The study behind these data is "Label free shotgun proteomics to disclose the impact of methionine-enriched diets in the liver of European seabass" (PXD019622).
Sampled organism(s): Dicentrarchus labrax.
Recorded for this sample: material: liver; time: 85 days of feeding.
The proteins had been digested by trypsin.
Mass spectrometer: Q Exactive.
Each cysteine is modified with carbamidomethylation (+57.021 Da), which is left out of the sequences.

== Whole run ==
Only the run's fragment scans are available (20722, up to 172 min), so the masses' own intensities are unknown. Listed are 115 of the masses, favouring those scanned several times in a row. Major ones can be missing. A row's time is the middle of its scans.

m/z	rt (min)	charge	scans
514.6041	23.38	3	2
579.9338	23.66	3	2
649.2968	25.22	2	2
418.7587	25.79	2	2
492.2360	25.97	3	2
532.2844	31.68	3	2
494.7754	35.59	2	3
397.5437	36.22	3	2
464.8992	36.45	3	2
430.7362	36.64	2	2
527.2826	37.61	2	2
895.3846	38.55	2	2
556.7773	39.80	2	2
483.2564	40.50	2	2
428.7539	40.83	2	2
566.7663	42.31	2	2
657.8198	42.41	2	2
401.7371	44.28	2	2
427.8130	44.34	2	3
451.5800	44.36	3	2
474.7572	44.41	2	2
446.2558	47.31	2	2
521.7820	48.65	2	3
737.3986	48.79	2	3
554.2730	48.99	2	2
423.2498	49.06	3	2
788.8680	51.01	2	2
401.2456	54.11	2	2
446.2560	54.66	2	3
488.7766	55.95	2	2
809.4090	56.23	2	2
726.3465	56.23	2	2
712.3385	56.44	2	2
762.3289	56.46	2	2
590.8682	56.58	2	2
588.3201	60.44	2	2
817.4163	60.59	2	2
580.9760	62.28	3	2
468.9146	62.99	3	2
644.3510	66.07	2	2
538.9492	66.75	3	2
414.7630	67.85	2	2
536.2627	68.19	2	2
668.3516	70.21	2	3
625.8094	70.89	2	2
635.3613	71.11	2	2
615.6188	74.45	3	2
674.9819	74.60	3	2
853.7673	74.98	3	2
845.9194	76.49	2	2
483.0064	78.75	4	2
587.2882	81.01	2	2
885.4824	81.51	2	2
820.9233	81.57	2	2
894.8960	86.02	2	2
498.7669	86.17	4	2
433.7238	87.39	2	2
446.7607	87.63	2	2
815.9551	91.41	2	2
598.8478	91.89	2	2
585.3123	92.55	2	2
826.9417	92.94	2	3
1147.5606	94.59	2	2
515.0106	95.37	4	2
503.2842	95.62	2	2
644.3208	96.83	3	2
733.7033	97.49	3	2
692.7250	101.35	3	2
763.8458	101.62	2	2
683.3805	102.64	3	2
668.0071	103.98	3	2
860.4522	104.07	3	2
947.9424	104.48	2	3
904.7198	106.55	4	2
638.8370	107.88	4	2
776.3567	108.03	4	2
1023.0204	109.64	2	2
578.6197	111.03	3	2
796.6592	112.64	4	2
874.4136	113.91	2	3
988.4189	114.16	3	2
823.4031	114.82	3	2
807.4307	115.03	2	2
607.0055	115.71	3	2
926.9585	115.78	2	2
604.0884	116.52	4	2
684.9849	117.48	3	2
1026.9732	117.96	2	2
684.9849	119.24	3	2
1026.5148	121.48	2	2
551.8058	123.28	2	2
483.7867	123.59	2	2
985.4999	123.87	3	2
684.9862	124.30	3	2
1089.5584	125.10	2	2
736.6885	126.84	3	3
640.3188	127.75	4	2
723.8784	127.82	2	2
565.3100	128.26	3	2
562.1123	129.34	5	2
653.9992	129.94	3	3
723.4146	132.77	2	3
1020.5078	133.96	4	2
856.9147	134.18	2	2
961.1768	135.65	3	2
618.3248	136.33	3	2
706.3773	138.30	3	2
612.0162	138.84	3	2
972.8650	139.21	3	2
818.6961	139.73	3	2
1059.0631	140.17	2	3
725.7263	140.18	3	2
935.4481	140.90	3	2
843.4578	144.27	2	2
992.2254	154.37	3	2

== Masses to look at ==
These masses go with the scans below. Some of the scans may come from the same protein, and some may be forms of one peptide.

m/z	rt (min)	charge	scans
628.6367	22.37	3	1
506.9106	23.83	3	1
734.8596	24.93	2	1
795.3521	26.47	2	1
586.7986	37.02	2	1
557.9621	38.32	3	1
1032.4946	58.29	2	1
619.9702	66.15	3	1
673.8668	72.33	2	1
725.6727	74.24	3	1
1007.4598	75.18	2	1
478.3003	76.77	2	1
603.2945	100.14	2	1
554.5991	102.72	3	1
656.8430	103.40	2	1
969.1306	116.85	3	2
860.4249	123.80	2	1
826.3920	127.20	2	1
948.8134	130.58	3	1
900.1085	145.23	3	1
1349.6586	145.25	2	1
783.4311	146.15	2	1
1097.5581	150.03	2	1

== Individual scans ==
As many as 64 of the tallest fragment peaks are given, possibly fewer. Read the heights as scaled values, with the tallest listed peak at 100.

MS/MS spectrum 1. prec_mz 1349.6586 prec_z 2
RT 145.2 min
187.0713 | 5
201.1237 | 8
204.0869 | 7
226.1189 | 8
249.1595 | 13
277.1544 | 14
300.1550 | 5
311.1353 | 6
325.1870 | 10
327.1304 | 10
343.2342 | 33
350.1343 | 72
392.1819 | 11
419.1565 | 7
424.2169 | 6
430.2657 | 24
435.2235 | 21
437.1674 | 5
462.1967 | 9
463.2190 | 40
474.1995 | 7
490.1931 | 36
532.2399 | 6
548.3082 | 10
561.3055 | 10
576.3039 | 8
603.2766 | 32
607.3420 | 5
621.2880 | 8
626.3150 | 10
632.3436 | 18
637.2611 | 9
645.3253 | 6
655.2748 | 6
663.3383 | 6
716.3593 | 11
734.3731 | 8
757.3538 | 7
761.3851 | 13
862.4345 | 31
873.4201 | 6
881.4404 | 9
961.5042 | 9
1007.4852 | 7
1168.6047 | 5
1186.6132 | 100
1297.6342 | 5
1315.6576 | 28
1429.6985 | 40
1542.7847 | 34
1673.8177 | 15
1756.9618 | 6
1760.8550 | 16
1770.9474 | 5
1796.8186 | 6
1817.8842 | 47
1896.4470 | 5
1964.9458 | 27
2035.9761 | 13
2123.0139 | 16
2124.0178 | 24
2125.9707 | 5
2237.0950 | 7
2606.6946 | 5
Putative IDs:
* ADYIISAFGSMLNEPQVTEAMSPVK (0.99)
Source protein: Dihydropyrimidine dehydrogenase [NADP(+)] (dpydb, A0A8C4DAH5)
Peaks accounted for: 1186.6132 = y11; 350.1343 = b3; 1817.8842 = y17; 463.2190 = b4; 1429.6985 = y13; 1542.7847 = y14; 343.2342 = y3; 862.4345 = y8; 1315.6576 = y12; 1964.9458 = y18; 2124.0178 = y20 isotope; 430.2657 = y4; 435.2235 = a4; 632.3436 = y6; 1760.8550 = y16; 2123.0139 = y20; 1673.8177 = y15; 277.1544 = YI internal; 2035.9761 = y19; 249.1595 = YI-28 internal; 761.3851 = y7; 716.3593 = b7-18; 392.1819 = DYI internal; 548.3082 = a5; 626.3150 = PQVTEA internal; 325.1870 = PQV internal; 561.3055 = y5; 961.5042 = y9; 881.4404 = b8; 201.1237 = IS internal; 576.3039 = b5; 734.3731 = b7; 226.1189 = PQ internal; 1007.4852 = b10-18; 419.1565 = EAMS internal; 663.3383 = b6; 645.3253 = b6-18; 1297.6342 = y12-18; 187.0713 = b2; 1168.6047 = y11-18

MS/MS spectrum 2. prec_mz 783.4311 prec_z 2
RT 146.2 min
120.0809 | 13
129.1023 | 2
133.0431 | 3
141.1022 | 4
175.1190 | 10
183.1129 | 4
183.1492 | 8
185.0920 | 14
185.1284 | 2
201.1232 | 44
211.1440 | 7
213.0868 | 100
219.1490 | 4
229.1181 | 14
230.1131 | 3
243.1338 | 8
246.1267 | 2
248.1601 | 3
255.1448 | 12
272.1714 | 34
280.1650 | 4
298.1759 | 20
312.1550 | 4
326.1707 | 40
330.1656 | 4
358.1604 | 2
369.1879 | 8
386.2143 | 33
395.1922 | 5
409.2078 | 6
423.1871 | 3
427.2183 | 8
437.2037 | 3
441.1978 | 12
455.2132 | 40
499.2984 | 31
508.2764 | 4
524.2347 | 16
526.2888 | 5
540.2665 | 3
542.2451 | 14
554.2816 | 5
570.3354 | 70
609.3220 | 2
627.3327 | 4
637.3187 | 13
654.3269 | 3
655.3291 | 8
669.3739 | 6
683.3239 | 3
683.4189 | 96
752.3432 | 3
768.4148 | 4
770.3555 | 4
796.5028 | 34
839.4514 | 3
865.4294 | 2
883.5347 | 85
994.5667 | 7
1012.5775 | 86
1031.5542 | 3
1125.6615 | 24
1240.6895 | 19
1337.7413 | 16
Putative IDs:
* DLPDIESILALNPR (0.99)
Source protein: Dihydropyrimidine dehydrogenase [NADP(+)] (dpydb, A0A8C4DAH5)
Peaks accounted for: 213.0868 = PD internal; 683.4189 = y6; 1012.5775 = y9; 883.5347 = y8; 570.3354 = y5; 201.1232 = a2; 455.2132 = PDIE internal; 326.1707 = b3; 796.5028 = y7; 272.1714 = y2; 386.2143 = y3; 499.2984 = y4; 1125.6615 = y10; 298.1759 = a3; 1240.6895 = y11; 1337.7413 = y12; 229.1181 = b2; 185.0920 = PD-28 internal; 542.2451 = PDIES internal; 255.1448 = y2-17; 441.1978 = b4; 175.1190 = y1; 183.1492 = LP-28 internal; 243.1338 = IE internal; 655.3291 = a6; 369.1879 = y3-17; 211.1440 = LP internal; 994.5667 = y9-18; 669.3739 = y12^2+; 554.2816 = b5; 526.2888 = a5; 312.1550 = IES-18 internal; 330.1656 = IES internal; 770.3555 = b7; 423.1871 = b4-18; 752.3432 = b7-18; 683.3239 = b6; 865.4294 = b8-18; 358.1604 = DIE internal; 185.1284 = LA internal

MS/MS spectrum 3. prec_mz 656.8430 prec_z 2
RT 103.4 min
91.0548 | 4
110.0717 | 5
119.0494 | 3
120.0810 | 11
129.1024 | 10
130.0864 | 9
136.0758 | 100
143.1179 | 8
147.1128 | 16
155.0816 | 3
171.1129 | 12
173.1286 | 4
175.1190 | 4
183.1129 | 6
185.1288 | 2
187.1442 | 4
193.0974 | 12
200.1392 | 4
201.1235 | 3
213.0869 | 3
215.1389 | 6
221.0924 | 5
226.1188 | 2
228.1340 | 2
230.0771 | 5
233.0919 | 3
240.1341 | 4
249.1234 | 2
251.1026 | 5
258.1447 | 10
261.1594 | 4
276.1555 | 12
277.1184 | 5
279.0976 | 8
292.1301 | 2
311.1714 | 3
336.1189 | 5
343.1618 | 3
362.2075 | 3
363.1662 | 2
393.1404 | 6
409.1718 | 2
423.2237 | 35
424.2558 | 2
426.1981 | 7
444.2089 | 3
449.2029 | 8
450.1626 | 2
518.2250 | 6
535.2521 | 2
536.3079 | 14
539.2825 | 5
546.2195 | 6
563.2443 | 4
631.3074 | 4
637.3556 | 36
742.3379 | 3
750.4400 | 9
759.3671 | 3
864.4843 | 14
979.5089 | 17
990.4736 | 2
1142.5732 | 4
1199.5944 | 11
Putative IDs:
* LGYDNITIFEK (0.99)
Source protein: Dihydropyrimidine dehydrogenase [NADP(+)] (dpydb, A0A8C4DAH5)
Peaks accounted for: 136.0758 = imm. Y; 637.3556 = y5; 423.2237 = y3; 979.5089 = y8; 147.1128 = y1; 864.4843 = y7; 536.3079 = y4; 171.1129 = b2; 276.1555 = y2; 193.0974 = GY-28 internal; 1199.5944 = y10; 120.0810 = imm. F; 129.1024 = y1-18; 258.1447 = y2-18; 130.0864 = y1-17; 750.4400 = y6; 279.0976 = YD internal; 449.2029 = b4; 143.1179 = a2; 546.2195 = b5-17; 215.1389 = IT internal; 393.1404 = YDN internal; 277.1184 = FE internal; 221.0924 = GY internal; 251.1026 = YD-28 internal; 230.0771 = DN internal; 336.1189 = GYD internal; 187.1442 = IT-28 internal; 563.2443 = b5; 1142.5732 = y9; 261.1594 = IF internal; 200.1392 = NI-28 internal; 759.3671 = b7-18; 444.2089 = DNIT internal; 362.2075 = TIF internal; 343.1618 = DNI internal; 249.1234 = FE-28 internal; 535.2521 = a5; 228.1340 = NI internal; 450.1626 = GYDN internal

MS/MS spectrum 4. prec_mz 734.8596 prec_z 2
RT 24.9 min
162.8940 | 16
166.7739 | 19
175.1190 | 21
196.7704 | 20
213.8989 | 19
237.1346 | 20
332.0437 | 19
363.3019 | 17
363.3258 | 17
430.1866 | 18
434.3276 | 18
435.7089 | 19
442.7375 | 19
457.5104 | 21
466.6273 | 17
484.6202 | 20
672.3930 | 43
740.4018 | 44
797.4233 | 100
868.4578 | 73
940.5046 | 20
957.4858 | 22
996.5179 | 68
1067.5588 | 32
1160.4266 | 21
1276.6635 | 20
Putative IDs:
* GESGAAGAAGPSGPAGVR (0.90)
Source protein: Collagen type I alpha 3 chain (COL1A3, E6ZHW3)
Peaks accounted for: 797.4233 = y9; 868.4578 = y10; 996.5179 = y12; 740.4018 = y8; 1067.5588 = y13; 175.1190 = y1

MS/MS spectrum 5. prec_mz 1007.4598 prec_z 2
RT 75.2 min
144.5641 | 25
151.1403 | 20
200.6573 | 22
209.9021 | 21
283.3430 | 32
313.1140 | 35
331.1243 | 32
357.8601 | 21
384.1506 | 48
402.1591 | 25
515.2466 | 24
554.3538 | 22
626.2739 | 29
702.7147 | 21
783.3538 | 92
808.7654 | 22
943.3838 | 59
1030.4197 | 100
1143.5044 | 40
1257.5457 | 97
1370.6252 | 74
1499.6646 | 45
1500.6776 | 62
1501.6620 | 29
Putative IDs:
* SGADALELNLSCPHGMGER (0.99)
Source protein: Dihydropyrimidine dehydrogenase [NADP(+)] (dpydb, A0A8C4DAH5)
Peaks accounted for: 1030.4197 = y9; 1257.5457 = y11; 783.3538 = y7; 1370.6252 = y12; 1500.6776 = y13 isotope; 943.3838 = y8; 384.1506 = b5-18; 1499.6646 = y13; 1143.5044 = y10; 313.1140 = b4-18; 331.1243 = b4; 626.2739 = b7-18; 402.1591 = b5; 515.2466 = b6

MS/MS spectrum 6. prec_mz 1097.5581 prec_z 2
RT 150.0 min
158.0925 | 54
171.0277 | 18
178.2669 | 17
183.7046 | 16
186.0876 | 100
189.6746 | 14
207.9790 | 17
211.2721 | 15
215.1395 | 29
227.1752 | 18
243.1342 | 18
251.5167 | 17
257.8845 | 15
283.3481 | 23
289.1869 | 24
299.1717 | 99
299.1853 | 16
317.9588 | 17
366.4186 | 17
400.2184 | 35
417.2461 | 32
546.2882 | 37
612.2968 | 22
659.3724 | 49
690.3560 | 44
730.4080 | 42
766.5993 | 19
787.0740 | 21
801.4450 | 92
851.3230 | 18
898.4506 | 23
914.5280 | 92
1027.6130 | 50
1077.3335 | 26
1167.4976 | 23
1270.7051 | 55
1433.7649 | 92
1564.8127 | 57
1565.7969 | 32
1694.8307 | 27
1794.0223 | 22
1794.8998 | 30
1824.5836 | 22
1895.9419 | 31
Putative IDs:
* NAITTEMYNEIIAALEQAAK (0.99)
Source protein: ACB domain-containing protein (eci2, A0A8P4KHU5)
Peaks accounted for: 186.0876 = b2; 299.1717 = b3; 914.5280 = y9; 801.4450 = y8; 1433.7649 = y13; 1564.8127 = y14; 1270.7051 = y12; 158.0925 = a2; 1027.6130 = y10; 659.3724 = y6; 730.4080 = y7; 546.2882 = y5; 400.2184 = b4; 417.2461 = y4; 1895.9419 = y17; 1794.8998 = y16; 215.1395 = IT internal; 289.1869 = y3; 1167.4976 = b10; 612.2968 = b6-18; 243.1342 = EI internal; 227.1752 = II internal

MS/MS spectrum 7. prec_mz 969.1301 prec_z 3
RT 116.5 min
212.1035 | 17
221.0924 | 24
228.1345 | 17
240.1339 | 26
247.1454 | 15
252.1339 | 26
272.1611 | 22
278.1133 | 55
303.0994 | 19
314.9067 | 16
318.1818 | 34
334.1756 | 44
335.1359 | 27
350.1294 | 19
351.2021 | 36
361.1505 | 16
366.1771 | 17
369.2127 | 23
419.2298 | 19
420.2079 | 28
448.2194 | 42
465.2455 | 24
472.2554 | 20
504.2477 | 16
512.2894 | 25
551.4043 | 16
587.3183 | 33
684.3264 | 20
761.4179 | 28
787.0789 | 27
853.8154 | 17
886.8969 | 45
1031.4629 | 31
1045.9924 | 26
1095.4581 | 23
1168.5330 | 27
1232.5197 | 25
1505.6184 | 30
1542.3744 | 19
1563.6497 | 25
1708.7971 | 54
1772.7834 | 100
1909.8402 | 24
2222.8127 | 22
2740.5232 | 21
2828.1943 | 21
Putative IDs: unidentified

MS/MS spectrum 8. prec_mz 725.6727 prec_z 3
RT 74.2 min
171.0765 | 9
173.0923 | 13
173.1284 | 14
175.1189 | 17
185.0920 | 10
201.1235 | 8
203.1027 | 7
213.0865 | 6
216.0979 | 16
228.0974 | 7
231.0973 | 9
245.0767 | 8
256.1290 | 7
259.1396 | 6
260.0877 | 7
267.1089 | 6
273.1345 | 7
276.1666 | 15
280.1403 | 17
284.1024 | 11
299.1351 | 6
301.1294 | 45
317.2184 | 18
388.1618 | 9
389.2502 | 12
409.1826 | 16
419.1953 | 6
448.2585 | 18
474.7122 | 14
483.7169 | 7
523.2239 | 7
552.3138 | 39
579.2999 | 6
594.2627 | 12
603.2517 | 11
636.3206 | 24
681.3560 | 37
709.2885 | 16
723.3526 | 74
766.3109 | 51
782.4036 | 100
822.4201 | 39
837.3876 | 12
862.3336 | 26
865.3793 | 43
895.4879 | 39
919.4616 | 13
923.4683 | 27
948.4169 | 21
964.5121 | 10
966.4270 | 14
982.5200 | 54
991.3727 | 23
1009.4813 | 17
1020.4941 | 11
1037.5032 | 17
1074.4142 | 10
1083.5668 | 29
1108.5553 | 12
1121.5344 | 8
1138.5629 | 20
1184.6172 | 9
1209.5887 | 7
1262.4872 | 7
Putative IDs:
* AAHEGGADGVTATNTVSGMMGLK (0.90)
Source protein: Dihydropyrimidine dehydrogenase [NADP(+)] (dpydb, A0A8C4DAH5)
Peaks accounted for: 723.3526 = y7; 766.3109 = b9; 865.3793 = b10; 822.4201 = y8; 923.4683 = y9; 636.3206 = y6; 948.4169 = b11-18; 1138.5629 = y11; 448.2585 = y4; 317.2184 = y3; 280.1403 = b3; 1037.5032 = y10; 709.2885 = b8; 409.1826 = b4; 216.0979 = TN internal; 173.1284 = VT-28 internal; 966.4270 = b11; 474.7122 = b11-18^2+; 173.0923 = TA internal; 837.3876 = a10; 594.2627 = b7; 1020.4941 = y10-17; 1121.5344 = y11-17; 201.1235 = VT internal; 483.7169 = b11^2+; 523.2239 = b6; 1209.5887 = y12; 267.1089 = HE internal; 579.2999 = y5

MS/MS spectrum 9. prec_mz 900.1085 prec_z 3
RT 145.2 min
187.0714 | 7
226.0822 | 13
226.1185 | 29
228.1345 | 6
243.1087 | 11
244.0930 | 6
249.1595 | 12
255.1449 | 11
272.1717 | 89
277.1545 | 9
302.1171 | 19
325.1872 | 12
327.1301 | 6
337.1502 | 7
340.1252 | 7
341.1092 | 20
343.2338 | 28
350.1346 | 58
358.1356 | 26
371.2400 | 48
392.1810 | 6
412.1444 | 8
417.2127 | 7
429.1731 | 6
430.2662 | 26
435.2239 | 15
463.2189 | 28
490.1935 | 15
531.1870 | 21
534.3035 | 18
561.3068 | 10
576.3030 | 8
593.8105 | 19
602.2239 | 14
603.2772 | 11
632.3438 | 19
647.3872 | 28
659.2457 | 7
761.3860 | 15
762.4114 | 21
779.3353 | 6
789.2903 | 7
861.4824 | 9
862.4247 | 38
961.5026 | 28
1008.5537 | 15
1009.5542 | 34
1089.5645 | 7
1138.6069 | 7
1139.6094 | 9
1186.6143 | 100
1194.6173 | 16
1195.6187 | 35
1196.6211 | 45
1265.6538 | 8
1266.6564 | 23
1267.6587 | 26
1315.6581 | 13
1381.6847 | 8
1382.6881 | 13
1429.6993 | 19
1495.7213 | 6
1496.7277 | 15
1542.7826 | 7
The same neutral mass as scan 1, in a different charge state and at about the same time. Shared peaks include scan 1's y5, y6, y7, y9, y11, y12, y13 and y14.
Putative IDs:
* ADYIISAFGSMLNEPQVTEAMSPVK (0.99)
Source protein: Dihydropyrimidine dehydrogenase [NADP(+)] (dpydb, A0A8C4DAH5)
Peaks accounted for: 1186.6143 = y11; 350.1346 = b3; 463.2189 = b4; 961.5026 = y9; 343.2338 = y3; 430.2662 = y4; 1429.6993 = y13; 632.3438 = y6; 593.8105 = y11^2+; 435.2239 = a4; 761.3860 = y7; 1315.6581 = y12; 325.1872 = PQV internal; 561.3068 = y5; 576.3030 = b5; 1089.5645 = y10; 1542.7826 = y14; 187.0714 = b2; 392.1810 = DYI internal

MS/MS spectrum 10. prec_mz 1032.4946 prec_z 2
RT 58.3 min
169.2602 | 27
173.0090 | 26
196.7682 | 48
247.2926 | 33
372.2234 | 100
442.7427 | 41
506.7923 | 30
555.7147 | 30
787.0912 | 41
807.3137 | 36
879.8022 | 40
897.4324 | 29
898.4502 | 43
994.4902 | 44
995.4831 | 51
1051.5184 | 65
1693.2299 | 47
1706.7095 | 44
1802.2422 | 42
Putative IDs:
* GETGPAGPAGFAGPPGADGQPGAK (0.60)
* another sequence or form (0.40)
Source protein: Collagen type I alpha 3 chain (COL1A3, E6ZHW3), if the peptide is right
Peaks accounted for: 372.2234 = y4; 1051.5184 = y12; 995.4831 = y23-17^2+; 994.4902 = y11; 897.4324 = y10

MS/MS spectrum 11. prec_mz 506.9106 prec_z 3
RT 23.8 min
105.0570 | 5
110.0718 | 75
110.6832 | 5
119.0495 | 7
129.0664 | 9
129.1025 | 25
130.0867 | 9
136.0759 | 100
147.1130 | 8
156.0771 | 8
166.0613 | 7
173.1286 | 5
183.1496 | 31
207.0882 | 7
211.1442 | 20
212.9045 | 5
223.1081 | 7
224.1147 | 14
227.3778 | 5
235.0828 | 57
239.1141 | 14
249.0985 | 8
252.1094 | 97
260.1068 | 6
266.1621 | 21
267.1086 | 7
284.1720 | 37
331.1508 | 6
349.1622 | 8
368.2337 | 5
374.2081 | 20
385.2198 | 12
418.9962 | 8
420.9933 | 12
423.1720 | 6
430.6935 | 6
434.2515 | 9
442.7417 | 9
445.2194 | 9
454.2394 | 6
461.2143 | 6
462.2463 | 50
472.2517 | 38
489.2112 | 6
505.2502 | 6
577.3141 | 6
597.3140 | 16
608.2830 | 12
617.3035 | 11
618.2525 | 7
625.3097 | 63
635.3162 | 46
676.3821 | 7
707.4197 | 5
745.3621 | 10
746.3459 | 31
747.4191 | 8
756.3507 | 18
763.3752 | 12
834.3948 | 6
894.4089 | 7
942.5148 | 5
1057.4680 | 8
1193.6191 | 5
Putative IDs:
* NHPIYMQYSTHK (0.99)
Source protein: Polypyrimidine tract binding protein 1a (ptbp1a, A0A8C4GDF7)
Peaks accounted for: 136.0759 = imm. Y; 252.1094 = b2; 110.0718 = imm. H; 625.3097 = b5; 235.0828 = b2-17; 462.2463 = b4; 635.3162 = y5; 472.2517 = y4; 284.1720 = y2; 183.1496 = PI-28 internal; 746.3459 = y6-17; 129.1025 = y1-18; 266.1621 = y2-18; 374.2081 = PIY internal; 211.1442 = PI internal; 756.3507 = b6; 597.3140 = a5; 224.1147 = a2; 239.1141 = TH internal; 385.2198 = y3; 763.3752 = y6; 608.2830 = b5-17; 617.3035 = y5-18; 745.3621 = y6-18; 434.2515 = a4; 445.2194 = b4-17; 130.0867 = y1-17; 147.1130 = y1; 349.1622 = b3; 894.4089 = y7; 331.1508 = b3-18; 505.2502 = PIYM internal; 454.2394 = y4-18; 260.1068 = MQ internal; 423.1720 = YMQ internal; 489.2112 = YSTH internal

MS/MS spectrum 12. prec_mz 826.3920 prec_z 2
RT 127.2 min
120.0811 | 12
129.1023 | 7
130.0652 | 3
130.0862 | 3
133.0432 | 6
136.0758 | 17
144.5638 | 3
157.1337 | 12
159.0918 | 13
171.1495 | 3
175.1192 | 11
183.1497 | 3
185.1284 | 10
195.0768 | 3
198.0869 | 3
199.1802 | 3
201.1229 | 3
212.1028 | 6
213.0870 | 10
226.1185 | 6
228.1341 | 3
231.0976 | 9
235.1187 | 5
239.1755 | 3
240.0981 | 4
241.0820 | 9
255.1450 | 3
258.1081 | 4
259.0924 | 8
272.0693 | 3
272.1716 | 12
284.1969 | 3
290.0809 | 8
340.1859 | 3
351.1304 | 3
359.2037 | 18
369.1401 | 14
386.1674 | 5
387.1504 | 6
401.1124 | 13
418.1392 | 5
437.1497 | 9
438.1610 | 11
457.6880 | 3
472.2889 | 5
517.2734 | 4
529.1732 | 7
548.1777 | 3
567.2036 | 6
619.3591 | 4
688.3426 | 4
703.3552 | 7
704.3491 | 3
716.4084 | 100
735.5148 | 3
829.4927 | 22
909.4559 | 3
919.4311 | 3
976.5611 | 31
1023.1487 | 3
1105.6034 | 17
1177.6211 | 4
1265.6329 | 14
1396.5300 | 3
Putative IDs:
* EEQCEFLPFLSPR (0.99)
Source protein: Dihydropyrimidine dehydrogenase [NADP(+)] (dpydb, A0A8C4DAH5)
Peaks accounted for: 716.4084 = y6; 976.5611 = y8; 829.4927 = y7; 359.2037 = y3; 1105.6034 = y9; 1265.6329 = y10; 369.1401 = b3-18; 120.0811 = imm. F; 272.1716 = y2; 175.1192 = y1; 241.0820 = b2-18; 437.1497 = CEF internal; 231.0976 = a2; 259.0924 = b2; 290.0809 = CE internal; 529.1732 = b4-18; 387.1504 = b3; 133.0432 = imm. C(cam); 472.2889 = y4; 418.1392 = EQC internal; 619.3591 = y5; 240.0981 = EQ-18 internal; 688.3426 = y11-18^2+; 258.1081 = EQ internal; 272.0693 = CE-18 internal; 201.1229 = LS internal; 255.1450 = y2-17

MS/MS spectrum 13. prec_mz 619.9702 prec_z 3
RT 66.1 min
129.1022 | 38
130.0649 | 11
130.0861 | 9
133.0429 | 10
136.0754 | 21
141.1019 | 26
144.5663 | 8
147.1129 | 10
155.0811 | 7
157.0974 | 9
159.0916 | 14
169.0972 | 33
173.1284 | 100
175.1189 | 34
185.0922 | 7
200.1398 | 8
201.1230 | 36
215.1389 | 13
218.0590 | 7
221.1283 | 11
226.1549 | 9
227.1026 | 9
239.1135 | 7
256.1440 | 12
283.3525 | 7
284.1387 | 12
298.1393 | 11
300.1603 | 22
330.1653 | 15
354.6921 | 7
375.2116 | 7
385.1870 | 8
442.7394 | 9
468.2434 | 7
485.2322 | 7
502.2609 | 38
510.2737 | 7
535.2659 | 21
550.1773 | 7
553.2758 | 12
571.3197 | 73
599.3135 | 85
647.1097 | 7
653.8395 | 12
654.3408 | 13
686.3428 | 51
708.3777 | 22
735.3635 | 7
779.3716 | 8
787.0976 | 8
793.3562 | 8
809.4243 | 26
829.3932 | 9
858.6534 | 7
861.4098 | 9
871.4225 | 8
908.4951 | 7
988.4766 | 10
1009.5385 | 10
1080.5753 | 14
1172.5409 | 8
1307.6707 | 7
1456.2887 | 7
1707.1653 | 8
Putative IDs:
* SLELKDWDGQSPPTER (0.90)
Source protein: Dihydropyrimidine dehydrogenase [NADP(+)] (dpydb, A0A8C4DAH5)
Peaks accounted for: 173.1284 = a2; 599.3135 = y5; 686.3428 = y6; 502.2609 = y4; 201.1230 = b2; 175.1189 = y1; 300.1603 = y5^2+; 330.1653 = b3; 159.0916 = imm. W; 829.3932 = y14^2+; 871.4225 = y8; 485.2322 = y4-17

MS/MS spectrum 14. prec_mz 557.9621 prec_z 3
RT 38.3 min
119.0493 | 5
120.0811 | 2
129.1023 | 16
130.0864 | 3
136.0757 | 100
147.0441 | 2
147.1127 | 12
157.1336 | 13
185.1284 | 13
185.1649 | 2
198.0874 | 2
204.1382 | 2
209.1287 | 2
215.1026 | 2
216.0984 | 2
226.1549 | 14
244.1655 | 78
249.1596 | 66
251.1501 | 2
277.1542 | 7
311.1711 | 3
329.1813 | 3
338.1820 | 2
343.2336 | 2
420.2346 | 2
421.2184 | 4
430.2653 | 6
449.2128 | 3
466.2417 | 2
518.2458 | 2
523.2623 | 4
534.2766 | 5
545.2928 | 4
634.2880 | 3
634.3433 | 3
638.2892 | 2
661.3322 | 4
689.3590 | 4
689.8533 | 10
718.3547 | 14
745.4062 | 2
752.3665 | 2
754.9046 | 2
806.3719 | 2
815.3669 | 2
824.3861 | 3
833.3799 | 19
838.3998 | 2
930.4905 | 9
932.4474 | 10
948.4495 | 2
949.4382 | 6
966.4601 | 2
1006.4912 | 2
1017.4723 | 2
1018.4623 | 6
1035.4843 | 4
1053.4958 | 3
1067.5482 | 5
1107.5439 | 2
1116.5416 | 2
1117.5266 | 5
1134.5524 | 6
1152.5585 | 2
Putative IDs:
* YIQSLHGQTVDSVPK (0.99)
Source protein: Dihydropyrimidine dehydrogenase [NADP(+)] (dpydb, A0A8C4DAH5)
Peaks accounted for: 136.0757 = imm. Y; 244.1655 = y2; 249.1596 = a2; 129.1023 = y1-18; 226.1549 = y2-18; 147.1127 = y1; 689.8533 = y13-17^2+; 930.4905 = y9; 277.1542 = b2; 430.2653 = y4; 1067.5482 = y10; 534.2766 = y10^2+; 689.3590 = y13-18^2+; 545.2928 = y5; 130.0864 = y1-17; 329.1813 = IQS internal; 311.1711 = IQS-18 internal; 466.2417 = QSLH internal; 216.0984 = QS internal; 198.0874 = QS-18 internal; 251.1501 = LH internal; 215.1026 = VD internal; 343.2336 = y3; 338.1820 = SLH internal; 745.4062 = y7; 754.9046 = y14^2+
Looks chimeric with: ALVDGPCTGVK, 2+, precursor 558.79. Ions: 185.1284 = b2; 661.3322 = y6; 718.3547 = y7; 833.3799 = y8; 932.4474 = y9

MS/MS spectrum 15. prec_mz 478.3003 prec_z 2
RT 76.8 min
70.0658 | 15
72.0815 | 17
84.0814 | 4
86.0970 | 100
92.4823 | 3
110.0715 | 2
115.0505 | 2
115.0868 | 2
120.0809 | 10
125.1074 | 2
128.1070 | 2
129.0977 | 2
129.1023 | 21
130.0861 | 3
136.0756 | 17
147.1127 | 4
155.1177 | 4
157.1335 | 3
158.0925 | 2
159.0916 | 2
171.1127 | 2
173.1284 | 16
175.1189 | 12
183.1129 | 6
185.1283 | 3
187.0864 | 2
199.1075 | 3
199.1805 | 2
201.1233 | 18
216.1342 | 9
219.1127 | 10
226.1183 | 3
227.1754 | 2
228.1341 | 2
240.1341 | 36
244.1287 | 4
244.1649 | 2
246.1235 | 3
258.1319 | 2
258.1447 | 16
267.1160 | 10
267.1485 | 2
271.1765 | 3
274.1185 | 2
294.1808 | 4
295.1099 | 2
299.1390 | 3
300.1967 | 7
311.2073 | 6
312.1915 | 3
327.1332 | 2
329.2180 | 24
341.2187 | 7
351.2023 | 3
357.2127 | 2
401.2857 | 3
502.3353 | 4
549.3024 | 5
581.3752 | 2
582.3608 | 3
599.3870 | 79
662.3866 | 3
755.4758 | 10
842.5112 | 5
Putative IDs:
* LSGVPTLLR (0.99)
Source protein: Thioredoxin domain-containing protein 17 (txndc17, A0A8P4KJ80)
Peaks accounted for: 86.0970 = imm. L/I; 599.3870 = y5; 240.1341 = b3-18; 329.2180 = a4; 201.1233 = b2; 72.0815 = imm. V; 258.1447 = b3; 173.1284 = a2; 70.0658 = imm. P; 175.1189 = y1; 755.4758 = y7; 300.1967 = y5^2+; 341.2187 = y6-17^2+; 183.1129 = b2-18; 842.5112 = y8; 502.3353 = y4; 294.1808 = PTL-18 internal; 244.1287 = SGV internal; 582.3608 = y5-17; 199.1075 = PT internal; 312.1915 = PTL internal; 226.1183 = SGV-18 internal; 271.1765 = y2-17; 401.2857 = y3; 581.3752 = y5-18; 171.1127 = PT-28 internal; 199.1805 = LL-28 internal; 227.1754 = LL internal; 357.2127 = b4; 158.0925 = y1-17

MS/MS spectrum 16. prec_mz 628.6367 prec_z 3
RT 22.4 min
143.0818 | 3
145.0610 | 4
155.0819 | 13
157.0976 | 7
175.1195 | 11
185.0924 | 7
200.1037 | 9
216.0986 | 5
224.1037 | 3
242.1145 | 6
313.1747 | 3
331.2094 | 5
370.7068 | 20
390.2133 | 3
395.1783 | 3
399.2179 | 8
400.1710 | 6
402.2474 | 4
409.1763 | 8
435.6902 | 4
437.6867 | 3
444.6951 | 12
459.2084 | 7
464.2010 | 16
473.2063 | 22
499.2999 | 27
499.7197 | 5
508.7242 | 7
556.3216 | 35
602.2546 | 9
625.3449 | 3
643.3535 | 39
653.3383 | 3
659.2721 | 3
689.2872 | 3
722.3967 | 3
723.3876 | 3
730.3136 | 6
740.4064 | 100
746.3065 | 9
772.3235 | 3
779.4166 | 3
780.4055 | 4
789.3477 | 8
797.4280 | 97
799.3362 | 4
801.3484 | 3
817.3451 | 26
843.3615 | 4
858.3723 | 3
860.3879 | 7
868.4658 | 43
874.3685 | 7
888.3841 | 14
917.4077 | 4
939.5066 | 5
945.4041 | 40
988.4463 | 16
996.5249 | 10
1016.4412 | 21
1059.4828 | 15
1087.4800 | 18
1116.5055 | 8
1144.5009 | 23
Relative to scan 4, this peptide measures about 415.18 Da heavier. The peaks in common include that scan's y1, y8, y9, y10 and y12.
Putative IDs:
* SGDRGESGAAGAAGPSGPAGVR (0.99)
Source protein: Collagen type I alpha 3 chain (COL1A3, E6ZHW3)
Peaks accounted for: 740.4064 = y8; 797.4280 = y9; 868.4658 = y10; 945.4041 = b11; 643.3535 = y7; 556.3216 = y6; 499.2999 = y5; 817.3451 = b9; 1144.5009 = b14; 473.2063 = b5; 1016.4412 = b12; 370.7068 = y8^2+; 1087.4800 = b13; 988.4463 = a12; 464.2010 = b11-18^2+; 1059.4828 = a13; 888.3841 = b10; 155.0819 = GP internal; 444.6951 = b10^2+; 175.1195 = y1; 996.5249 = y12; 746.3065 = b8; 200.1037 = GAA internal; 602.2546 = b6; 1116.5055 = a14; 789.3477 = a9; 409.1763 = b9^2+; 399.2179 = y9^2+; 860.3879 = a10; 157.0976 = GV internal; 508.7242 = b12^2+; 185.0924 = PS internal; 242.1145 = GPS internal; 400.1710 = b9-18^2+; 331.2094 = y3; 939.5066 = y11; 499.7197 = b12-18^2+; 216.0986 = SGA internal; 917.4077 = a11; 799.3362 = b9-18; 402.2474 = y4; 145.0610 = b2; 435.6902 = b10-18^2+; 780.4055 = y9-17; 224.1037 = GPS-18 internal; 722.3967 = y8-18; 313.1747 = y7-18^2+; 625.3449 = y7-18; 689.2872 = b7; 390.2133 = y9-18^2+; 779.4166 = y9-18; 143.0818 = AA internal

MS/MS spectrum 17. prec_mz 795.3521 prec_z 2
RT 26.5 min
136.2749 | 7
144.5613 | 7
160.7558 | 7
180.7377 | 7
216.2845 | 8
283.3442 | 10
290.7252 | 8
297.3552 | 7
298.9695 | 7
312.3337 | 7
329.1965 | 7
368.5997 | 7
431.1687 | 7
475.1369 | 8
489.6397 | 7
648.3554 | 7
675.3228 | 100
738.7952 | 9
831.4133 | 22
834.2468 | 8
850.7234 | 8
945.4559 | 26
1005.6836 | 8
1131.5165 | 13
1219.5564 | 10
Putative IDs:
* GEGGASGENGVPGAM[Oxidation]GAR (0.60)
* another sequence or form (0.40)
Source protein: Collagen type I alpha 3 chain (COL1A3, E6ZHW3), if the peptide is right
Peaks accounted for: 675.3228 = y7; 945.4559 = y10; 831.4133 = y9; 1131.5165 = y12

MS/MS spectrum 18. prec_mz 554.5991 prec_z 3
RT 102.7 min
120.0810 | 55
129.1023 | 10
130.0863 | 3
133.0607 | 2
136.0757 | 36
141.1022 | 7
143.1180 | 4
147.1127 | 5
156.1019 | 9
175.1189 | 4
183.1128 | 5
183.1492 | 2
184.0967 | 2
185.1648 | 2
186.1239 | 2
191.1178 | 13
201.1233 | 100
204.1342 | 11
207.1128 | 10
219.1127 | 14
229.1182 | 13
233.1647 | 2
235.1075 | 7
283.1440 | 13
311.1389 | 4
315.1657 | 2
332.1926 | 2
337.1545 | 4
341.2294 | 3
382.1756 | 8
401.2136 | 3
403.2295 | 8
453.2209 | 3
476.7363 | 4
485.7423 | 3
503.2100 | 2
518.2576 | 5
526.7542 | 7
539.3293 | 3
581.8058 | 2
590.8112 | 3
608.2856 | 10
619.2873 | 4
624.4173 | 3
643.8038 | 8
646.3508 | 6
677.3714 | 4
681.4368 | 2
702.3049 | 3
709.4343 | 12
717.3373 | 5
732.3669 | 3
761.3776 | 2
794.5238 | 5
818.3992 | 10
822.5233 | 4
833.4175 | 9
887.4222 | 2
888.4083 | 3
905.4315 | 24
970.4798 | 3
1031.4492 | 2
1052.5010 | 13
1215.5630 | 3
Putative IDs:
* DIFAYFSGDKDAQGK (0.99)
Source protein: Thioredoxin domain-containing protein 17 (txndc17, A0A8P4KJ80)
Peaks accounted for: 201.1233 = a2; 120.0810 = imm. F; 136.0757 = imm. Y; 905.4315 = y9; 219.1127 = FA internal; 283.1440 = YF-28 internal; 191.1178 = FA-28 internal; 1052.5010 = y10; 229.1182 = b2; 204.1342 = y2; 818.3992 = y8; 129.1023 = y1-18; 608.2856 = y11^2+; 207.1128 = AY-28 internal; 382.1756 = FAY internal; 643.8038 = y12^2+; 403.2295 = y4; 526.7542 = y10^2+; 235.1075 = AY internal; 646.3508 = y6; 147.1127 = y1; 518.2576 = y5; 717.3373 = y13^2+; 311.1389 = YF internal; 888.4083 = y9-17; 453.2209 = y9^2+; 130.0863 = y1-17; 1215.5630 = y11; 887.4222 = y9-18; 315.1657 = y3-17; 761.3776 = y7; 332.1926 = y3; 186.1239 = y2-18

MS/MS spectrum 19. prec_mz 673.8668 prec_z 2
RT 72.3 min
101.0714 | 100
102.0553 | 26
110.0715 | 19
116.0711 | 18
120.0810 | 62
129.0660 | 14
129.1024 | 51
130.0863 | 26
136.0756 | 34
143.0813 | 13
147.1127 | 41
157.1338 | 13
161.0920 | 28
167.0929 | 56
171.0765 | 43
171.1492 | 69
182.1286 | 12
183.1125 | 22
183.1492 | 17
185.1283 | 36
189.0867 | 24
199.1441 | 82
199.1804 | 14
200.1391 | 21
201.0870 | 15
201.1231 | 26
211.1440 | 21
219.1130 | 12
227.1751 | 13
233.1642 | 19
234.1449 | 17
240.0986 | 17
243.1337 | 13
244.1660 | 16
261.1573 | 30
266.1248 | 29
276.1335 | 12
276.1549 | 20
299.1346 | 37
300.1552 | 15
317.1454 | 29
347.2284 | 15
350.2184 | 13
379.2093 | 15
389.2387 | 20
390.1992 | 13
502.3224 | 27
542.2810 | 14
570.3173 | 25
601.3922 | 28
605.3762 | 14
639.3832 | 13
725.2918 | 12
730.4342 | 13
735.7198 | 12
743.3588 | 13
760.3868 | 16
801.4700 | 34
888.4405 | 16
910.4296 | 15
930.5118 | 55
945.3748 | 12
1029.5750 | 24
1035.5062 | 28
Putative IDs:
* VVIFQQEIENK (0.95)
Source protein: a variant or close relative of Serine/threonine-protein phosphatase 2A 55 kDa regulatory subunit B (ppp2r2d, A0A8C4D8D2)
Peaks accounted for: 101.0714 = imm. Q; 199.1441 = b2; 171.1492 = a2; 120.0810 = imm. F; 129.1024 = y1-18; 147.1127 = y1; 261.1573 = y2; 1035.5062 = y8; 130.0863 = y1-17; 102.0553 = imm. E; 760.3868 = y6; 888.4405 = y7; 390.1992 = y3; 743.3588 = y6-17
Looks chimeric with: STQVEAEVLLEK, 2+, precursor 673.36. Ions: 189.0867 = b2; 276.1549 = y2; 317.1454 = b3; 389.2387 = y3; 502.3224 = y4; 601.3922 = y5; 730.4342 = y6; 801.4700 = y7; 930.5118 = y8

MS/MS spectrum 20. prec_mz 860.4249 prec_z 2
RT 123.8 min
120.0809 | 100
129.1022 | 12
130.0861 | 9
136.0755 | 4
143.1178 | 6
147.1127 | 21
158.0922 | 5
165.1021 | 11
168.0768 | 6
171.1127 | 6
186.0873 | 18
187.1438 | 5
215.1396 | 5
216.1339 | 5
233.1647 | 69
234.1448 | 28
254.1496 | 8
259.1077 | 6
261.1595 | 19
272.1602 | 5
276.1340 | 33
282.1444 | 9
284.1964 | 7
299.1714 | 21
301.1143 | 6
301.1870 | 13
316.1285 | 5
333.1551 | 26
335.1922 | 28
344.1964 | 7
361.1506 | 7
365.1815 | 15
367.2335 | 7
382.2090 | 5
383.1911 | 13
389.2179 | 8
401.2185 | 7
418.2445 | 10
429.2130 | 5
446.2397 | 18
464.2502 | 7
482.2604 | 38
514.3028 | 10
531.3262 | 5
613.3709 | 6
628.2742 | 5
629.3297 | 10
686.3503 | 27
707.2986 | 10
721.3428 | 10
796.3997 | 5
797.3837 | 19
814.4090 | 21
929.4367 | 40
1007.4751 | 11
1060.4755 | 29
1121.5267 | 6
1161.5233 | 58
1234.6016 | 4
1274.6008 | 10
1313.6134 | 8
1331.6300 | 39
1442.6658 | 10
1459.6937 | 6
Putative IDs:
* IFQGLTMDQGFFTSK (0.99)
Source protein: Dihydropyrimidine dehydrogenase [NADP(+)] (dpydb, A0A8C4DAH5)
Peaks accounted for: 120.0809 = imm. F; 233.1647 = a2; 1161.5233 = y10; 929.4367 = y8; 1331.6300 = y12; 482.2604 = y4; 276.1340 = FQ internal; 1060.4755 = y9; 335.1922 = y3; 234.1448 = y2; 686.3503 = y6; 333.1551 = FQG internal; 147.1127 = y1; 299.1714 = QGL internal; 814.4090 = y7; 797.3837 = y7-17; 261.1595 = b2; 446.2397 = b4; 186.0873 = QG internal; 129.1022 = y1-18; 629.3297 = y5; 721.3428 = y13-18^2+; 1274.6008 = y11; 418.2445 = a4; 1442.6658 = y13-17; 130.0861 = y1-17; 254.1496 = GLT-18 internal; 389.2179 = b3; 1313.6134 = y12-18; 464.2502 = y4-18; 171.1127 = GL internal; 1459.6937 = y13; 143.1178 = GL-28 internal; 301.1143 = DQG internal; 158.0922 = QG-28 internal; 216.1339 = y2-18; 796.3997 = y7-18; 272.1602 = GLT internal; 215.1396 = LT internal; 429.2130 = b4-17; 187.1438 = LT-28 internal

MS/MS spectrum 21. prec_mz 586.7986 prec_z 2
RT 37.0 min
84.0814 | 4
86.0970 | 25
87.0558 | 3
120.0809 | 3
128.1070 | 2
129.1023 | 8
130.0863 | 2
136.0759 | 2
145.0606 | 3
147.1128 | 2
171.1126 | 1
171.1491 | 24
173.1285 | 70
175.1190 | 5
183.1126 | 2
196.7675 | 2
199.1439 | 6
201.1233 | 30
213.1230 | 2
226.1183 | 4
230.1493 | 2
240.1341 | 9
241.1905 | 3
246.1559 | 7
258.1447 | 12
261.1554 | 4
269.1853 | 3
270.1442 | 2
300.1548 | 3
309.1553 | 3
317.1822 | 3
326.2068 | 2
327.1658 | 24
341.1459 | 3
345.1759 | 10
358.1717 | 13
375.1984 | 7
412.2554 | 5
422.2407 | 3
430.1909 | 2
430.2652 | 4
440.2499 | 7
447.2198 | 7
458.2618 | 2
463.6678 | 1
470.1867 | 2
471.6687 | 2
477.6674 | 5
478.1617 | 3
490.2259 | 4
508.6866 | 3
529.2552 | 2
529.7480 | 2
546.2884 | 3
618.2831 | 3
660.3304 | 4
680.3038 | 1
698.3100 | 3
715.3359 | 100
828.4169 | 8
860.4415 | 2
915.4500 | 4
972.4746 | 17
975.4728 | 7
Putative IDs:
* SLGSIPQDEAR (0.99)
Source protein: ACB domain-containing protein (eci2, A0A8P4KHU5)
Peaks accounted for: 715.3359 = y6; 173.1285 = a2; 201.1233 = b2; 86.0970 = imm. L/I; 327.1658 = b4-18; 972.4746 = y9; 358.1717 = y6^2+; 258.1447 = b3; 345.1759 = b4; 240.1341 = b3-18; 828.4169 = y7; 246.1559 = y2; 440.2499 = b5-18; 375.1984 = y3; 175.1190 = y1; 915.4500 = y8; 490.2259 = y4; 226.1183 = PQ internal; 430.2652 = a5; 698.3100 = y6-17; 341.1459 = PQD internal; 317.1822 = a4; 618.2831 = y5; 145.0606 = GS internal; 470.1867 = PQDE internal; 230.1493 = a3; 458.2618 = b5; 183.1126 = b2-18; 171.1126 = LG internal

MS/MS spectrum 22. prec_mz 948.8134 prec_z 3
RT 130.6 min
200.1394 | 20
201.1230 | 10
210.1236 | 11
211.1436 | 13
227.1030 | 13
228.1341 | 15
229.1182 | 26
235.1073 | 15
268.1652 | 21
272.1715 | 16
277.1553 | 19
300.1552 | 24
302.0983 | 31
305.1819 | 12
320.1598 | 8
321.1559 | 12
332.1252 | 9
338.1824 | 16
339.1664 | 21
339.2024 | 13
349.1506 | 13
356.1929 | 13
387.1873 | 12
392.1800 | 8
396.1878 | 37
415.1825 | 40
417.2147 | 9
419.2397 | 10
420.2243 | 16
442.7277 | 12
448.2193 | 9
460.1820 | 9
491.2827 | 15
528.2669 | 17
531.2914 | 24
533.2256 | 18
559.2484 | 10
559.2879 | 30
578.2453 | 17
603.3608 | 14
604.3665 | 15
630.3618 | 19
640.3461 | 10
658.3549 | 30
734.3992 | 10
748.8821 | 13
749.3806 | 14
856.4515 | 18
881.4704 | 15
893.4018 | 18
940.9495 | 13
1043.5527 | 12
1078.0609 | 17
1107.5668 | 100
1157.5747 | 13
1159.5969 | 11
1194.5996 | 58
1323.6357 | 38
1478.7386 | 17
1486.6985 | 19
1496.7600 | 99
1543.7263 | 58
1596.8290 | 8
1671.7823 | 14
Putative IDs:
* LDADLYPLGAGYVPEIDSVHDISVGTK (0.90)
Source protein: Polypyrimidine tract binding protein 1a (ptbp1a, A0A8C4GDF7)
Peaks accounted for: 1496.7600 = y14; 415.1825 = b4; 302.0983 = DAD internal; 559.2879 = PLGAGY internal; 229.1182 = b2; 300.1552 = b3; 268.1652 = PLG internal; 856.4515 = y8; 528.2669 = b5; 1478.7386 = y14-18; 491.2827 = y5; 604.3665 = y6; 749.3806 = y14^2+ isotope; 339.2024 = PLGA internal; 1157.5747 = y11; 748.8821 = y14^2+; 349.1506 = GAGY internal; 387.1873 = a4; 305.1819 = y3; 201.1230 = a2; 417.2147 = GYVP internal; 320.1598 = GYV internal; 392.1800 = DLY internal

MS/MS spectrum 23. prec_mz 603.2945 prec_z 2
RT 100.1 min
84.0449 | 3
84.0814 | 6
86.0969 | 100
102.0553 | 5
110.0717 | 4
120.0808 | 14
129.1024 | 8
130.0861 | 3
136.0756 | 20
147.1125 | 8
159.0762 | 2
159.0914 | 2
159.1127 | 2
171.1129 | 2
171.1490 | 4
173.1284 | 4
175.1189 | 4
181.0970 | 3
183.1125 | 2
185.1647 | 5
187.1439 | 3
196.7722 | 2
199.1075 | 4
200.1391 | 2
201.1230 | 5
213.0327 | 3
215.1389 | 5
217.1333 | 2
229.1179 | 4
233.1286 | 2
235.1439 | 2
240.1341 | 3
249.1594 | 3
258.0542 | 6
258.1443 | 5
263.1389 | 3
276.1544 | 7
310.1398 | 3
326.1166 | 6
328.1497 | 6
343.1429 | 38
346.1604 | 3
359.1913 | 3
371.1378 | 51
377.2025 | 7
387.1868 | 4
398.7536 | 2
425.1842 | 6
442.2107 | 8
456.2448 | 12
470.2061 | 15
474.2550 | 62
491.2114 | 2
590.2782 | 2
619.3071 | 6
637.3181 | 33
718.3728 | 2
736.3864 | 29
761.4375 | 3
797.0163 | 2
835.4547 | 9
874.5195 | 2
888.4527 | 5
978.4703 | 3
Putative IDs:
* CN[Ammonia-loss]LVVYPTEK (0.70)
* another sequence or form (0.30)
Source protein: LIM and SH3 domain protein 1 (lasp1, A0A8P4G6J3), if the peptide is right
Peaks accounted for: 86.0969 = imm. L/I; 474.2550 = y4; 371.1378 = b3; 343.1429 = a3; 637.3181 = y5; 736.3864 = y6; 136.0756 = imm. Y; 470.2061 = b4; 456.2448 = y4-18; 835.4547 = y7; 129.1024 = y1-18; 147.1125 = y1; 442.2107 = a4; 276.1544 = y2; 377.2025 = y3; 328.1497 = PTE internal; 258.0542 = b2; 619.3071 = y5-18; 84.0814 = imm. K-17; 258.1443 = y2-18; 102.0553 = imm. E; 199.1075 = PT internal; 84.0449 = imm. E-18; 359.1913 = y3-18; 310.1398 = PTE-18 internal; 181.0970 = PT-18 internal; 263.1389 = VY internal; 130.0861 = y1-17; 491.2114 = YPTE internal; 171.1129 = PT-28 internal; 235.1439 = VY-28 internal; 718.3728 = y6-18

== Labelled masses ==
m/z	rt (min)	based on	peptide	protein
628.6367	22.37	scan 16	SGDRGESGAAGAAGPSGPAGVR	COL1A3
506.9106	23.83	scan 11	NHPIYMQYSTHK	ptbp1a
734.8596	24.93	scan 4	GESGAAGAAGPSGPAGVR	COL1A3
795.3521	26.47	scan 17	GEGGASGENGVPGAM[Oxidation]GAR (uncertain)	COL1A3, if the peptide is right
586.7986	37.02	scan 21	SLGSIPQDEAR	eci2
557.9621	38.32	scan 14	YIQSLHGQTVDSVPK	dpydb
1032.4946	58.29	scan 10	GETGPAGPAGFAGPPGADGQPGAK (uncertain)	COL1A3, if the peptide is right
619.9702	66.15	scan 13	SLELKDWDGQSPPTER	dpydb
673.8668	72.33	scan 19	VVIFQQEIENK	a variant or close relative of ppp2r2d
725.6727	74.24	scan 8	AAHEGGADGVTATNTVSGMMGLK	dpydb
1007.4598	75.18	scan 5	SGADALELNLSCPHGMGER	dpydb
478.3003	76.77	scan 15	LSGVPTLLR	txndc17
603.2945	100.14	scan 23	CN[Ammonia-loss]LVVYPTEK (uncertain)	lasp1, if the peptide is right
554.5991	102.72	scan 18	DIFAYFSGDKDAQGK	txndc17
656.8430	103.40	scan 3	LGYDNITIFEK	dpydb
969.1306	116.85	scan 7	unassigned	-
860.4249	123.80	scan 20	IFQGLTMDQGFFTSK	dpydb
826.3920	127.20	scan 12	EEQCEFLPFLSPR	dpydb
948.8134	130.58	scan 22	LDADLYPLGAGYVPEIDSVHDISVGTK	ptbp1a
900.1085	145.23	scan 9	ADYIISAFGSMLNEPQVTEAMSPVK	dpydb
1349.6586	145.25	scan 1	ADYIISAFGSMLNEPQVTEAMSPVK	dpydb
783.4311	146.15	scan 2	DLPDIESILALNPR	dpydb
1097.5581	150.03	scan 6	NAITTEMYNEIIAALEQAAK	eci2

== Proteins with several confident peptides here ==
- Scans 1, 2, 3, 5, 8, 9, 12, 13, 14 and 20: 9 peptides of Dihydropyrimidine dehydrogenase [NADP(+)] (dpydb, A0A8C4DAH5). These scans cover residues 5-18, 206-216, 290-304, 379-391, 428-452, 503-517, 657-675, 720-742 and 839-854 of its 1025 residues.
- Scans 4 and 16: 2 peptides of Collagen type I alpha 3 chain (COL1A3, E6ZHW3). These scans cover residues 1049-1070 of its 1450 residues. Scans 10 and 17 may belong here too.
- Scans 6 and 21: 2 peptides of ACB domain-containing protein (eci2, A0A8P4KHU5). These scans cover residues 101-111 and 166-185 of its 398 residues.
- Scans 11 and 22: 2 peptides of Polypyrimidine tract binding protein 1a (ptbp1a, A0A8C4GDF7). These scans cover residues 5-31 and 136-147 of its 578 residues.
- Scans 15 and 18: 2 peptides of Thioredoxin domain-containing protein 17 (txndc17, A0A8P4KJ80). These scans cover residues 26-40 and 90-98 of its 123 residues.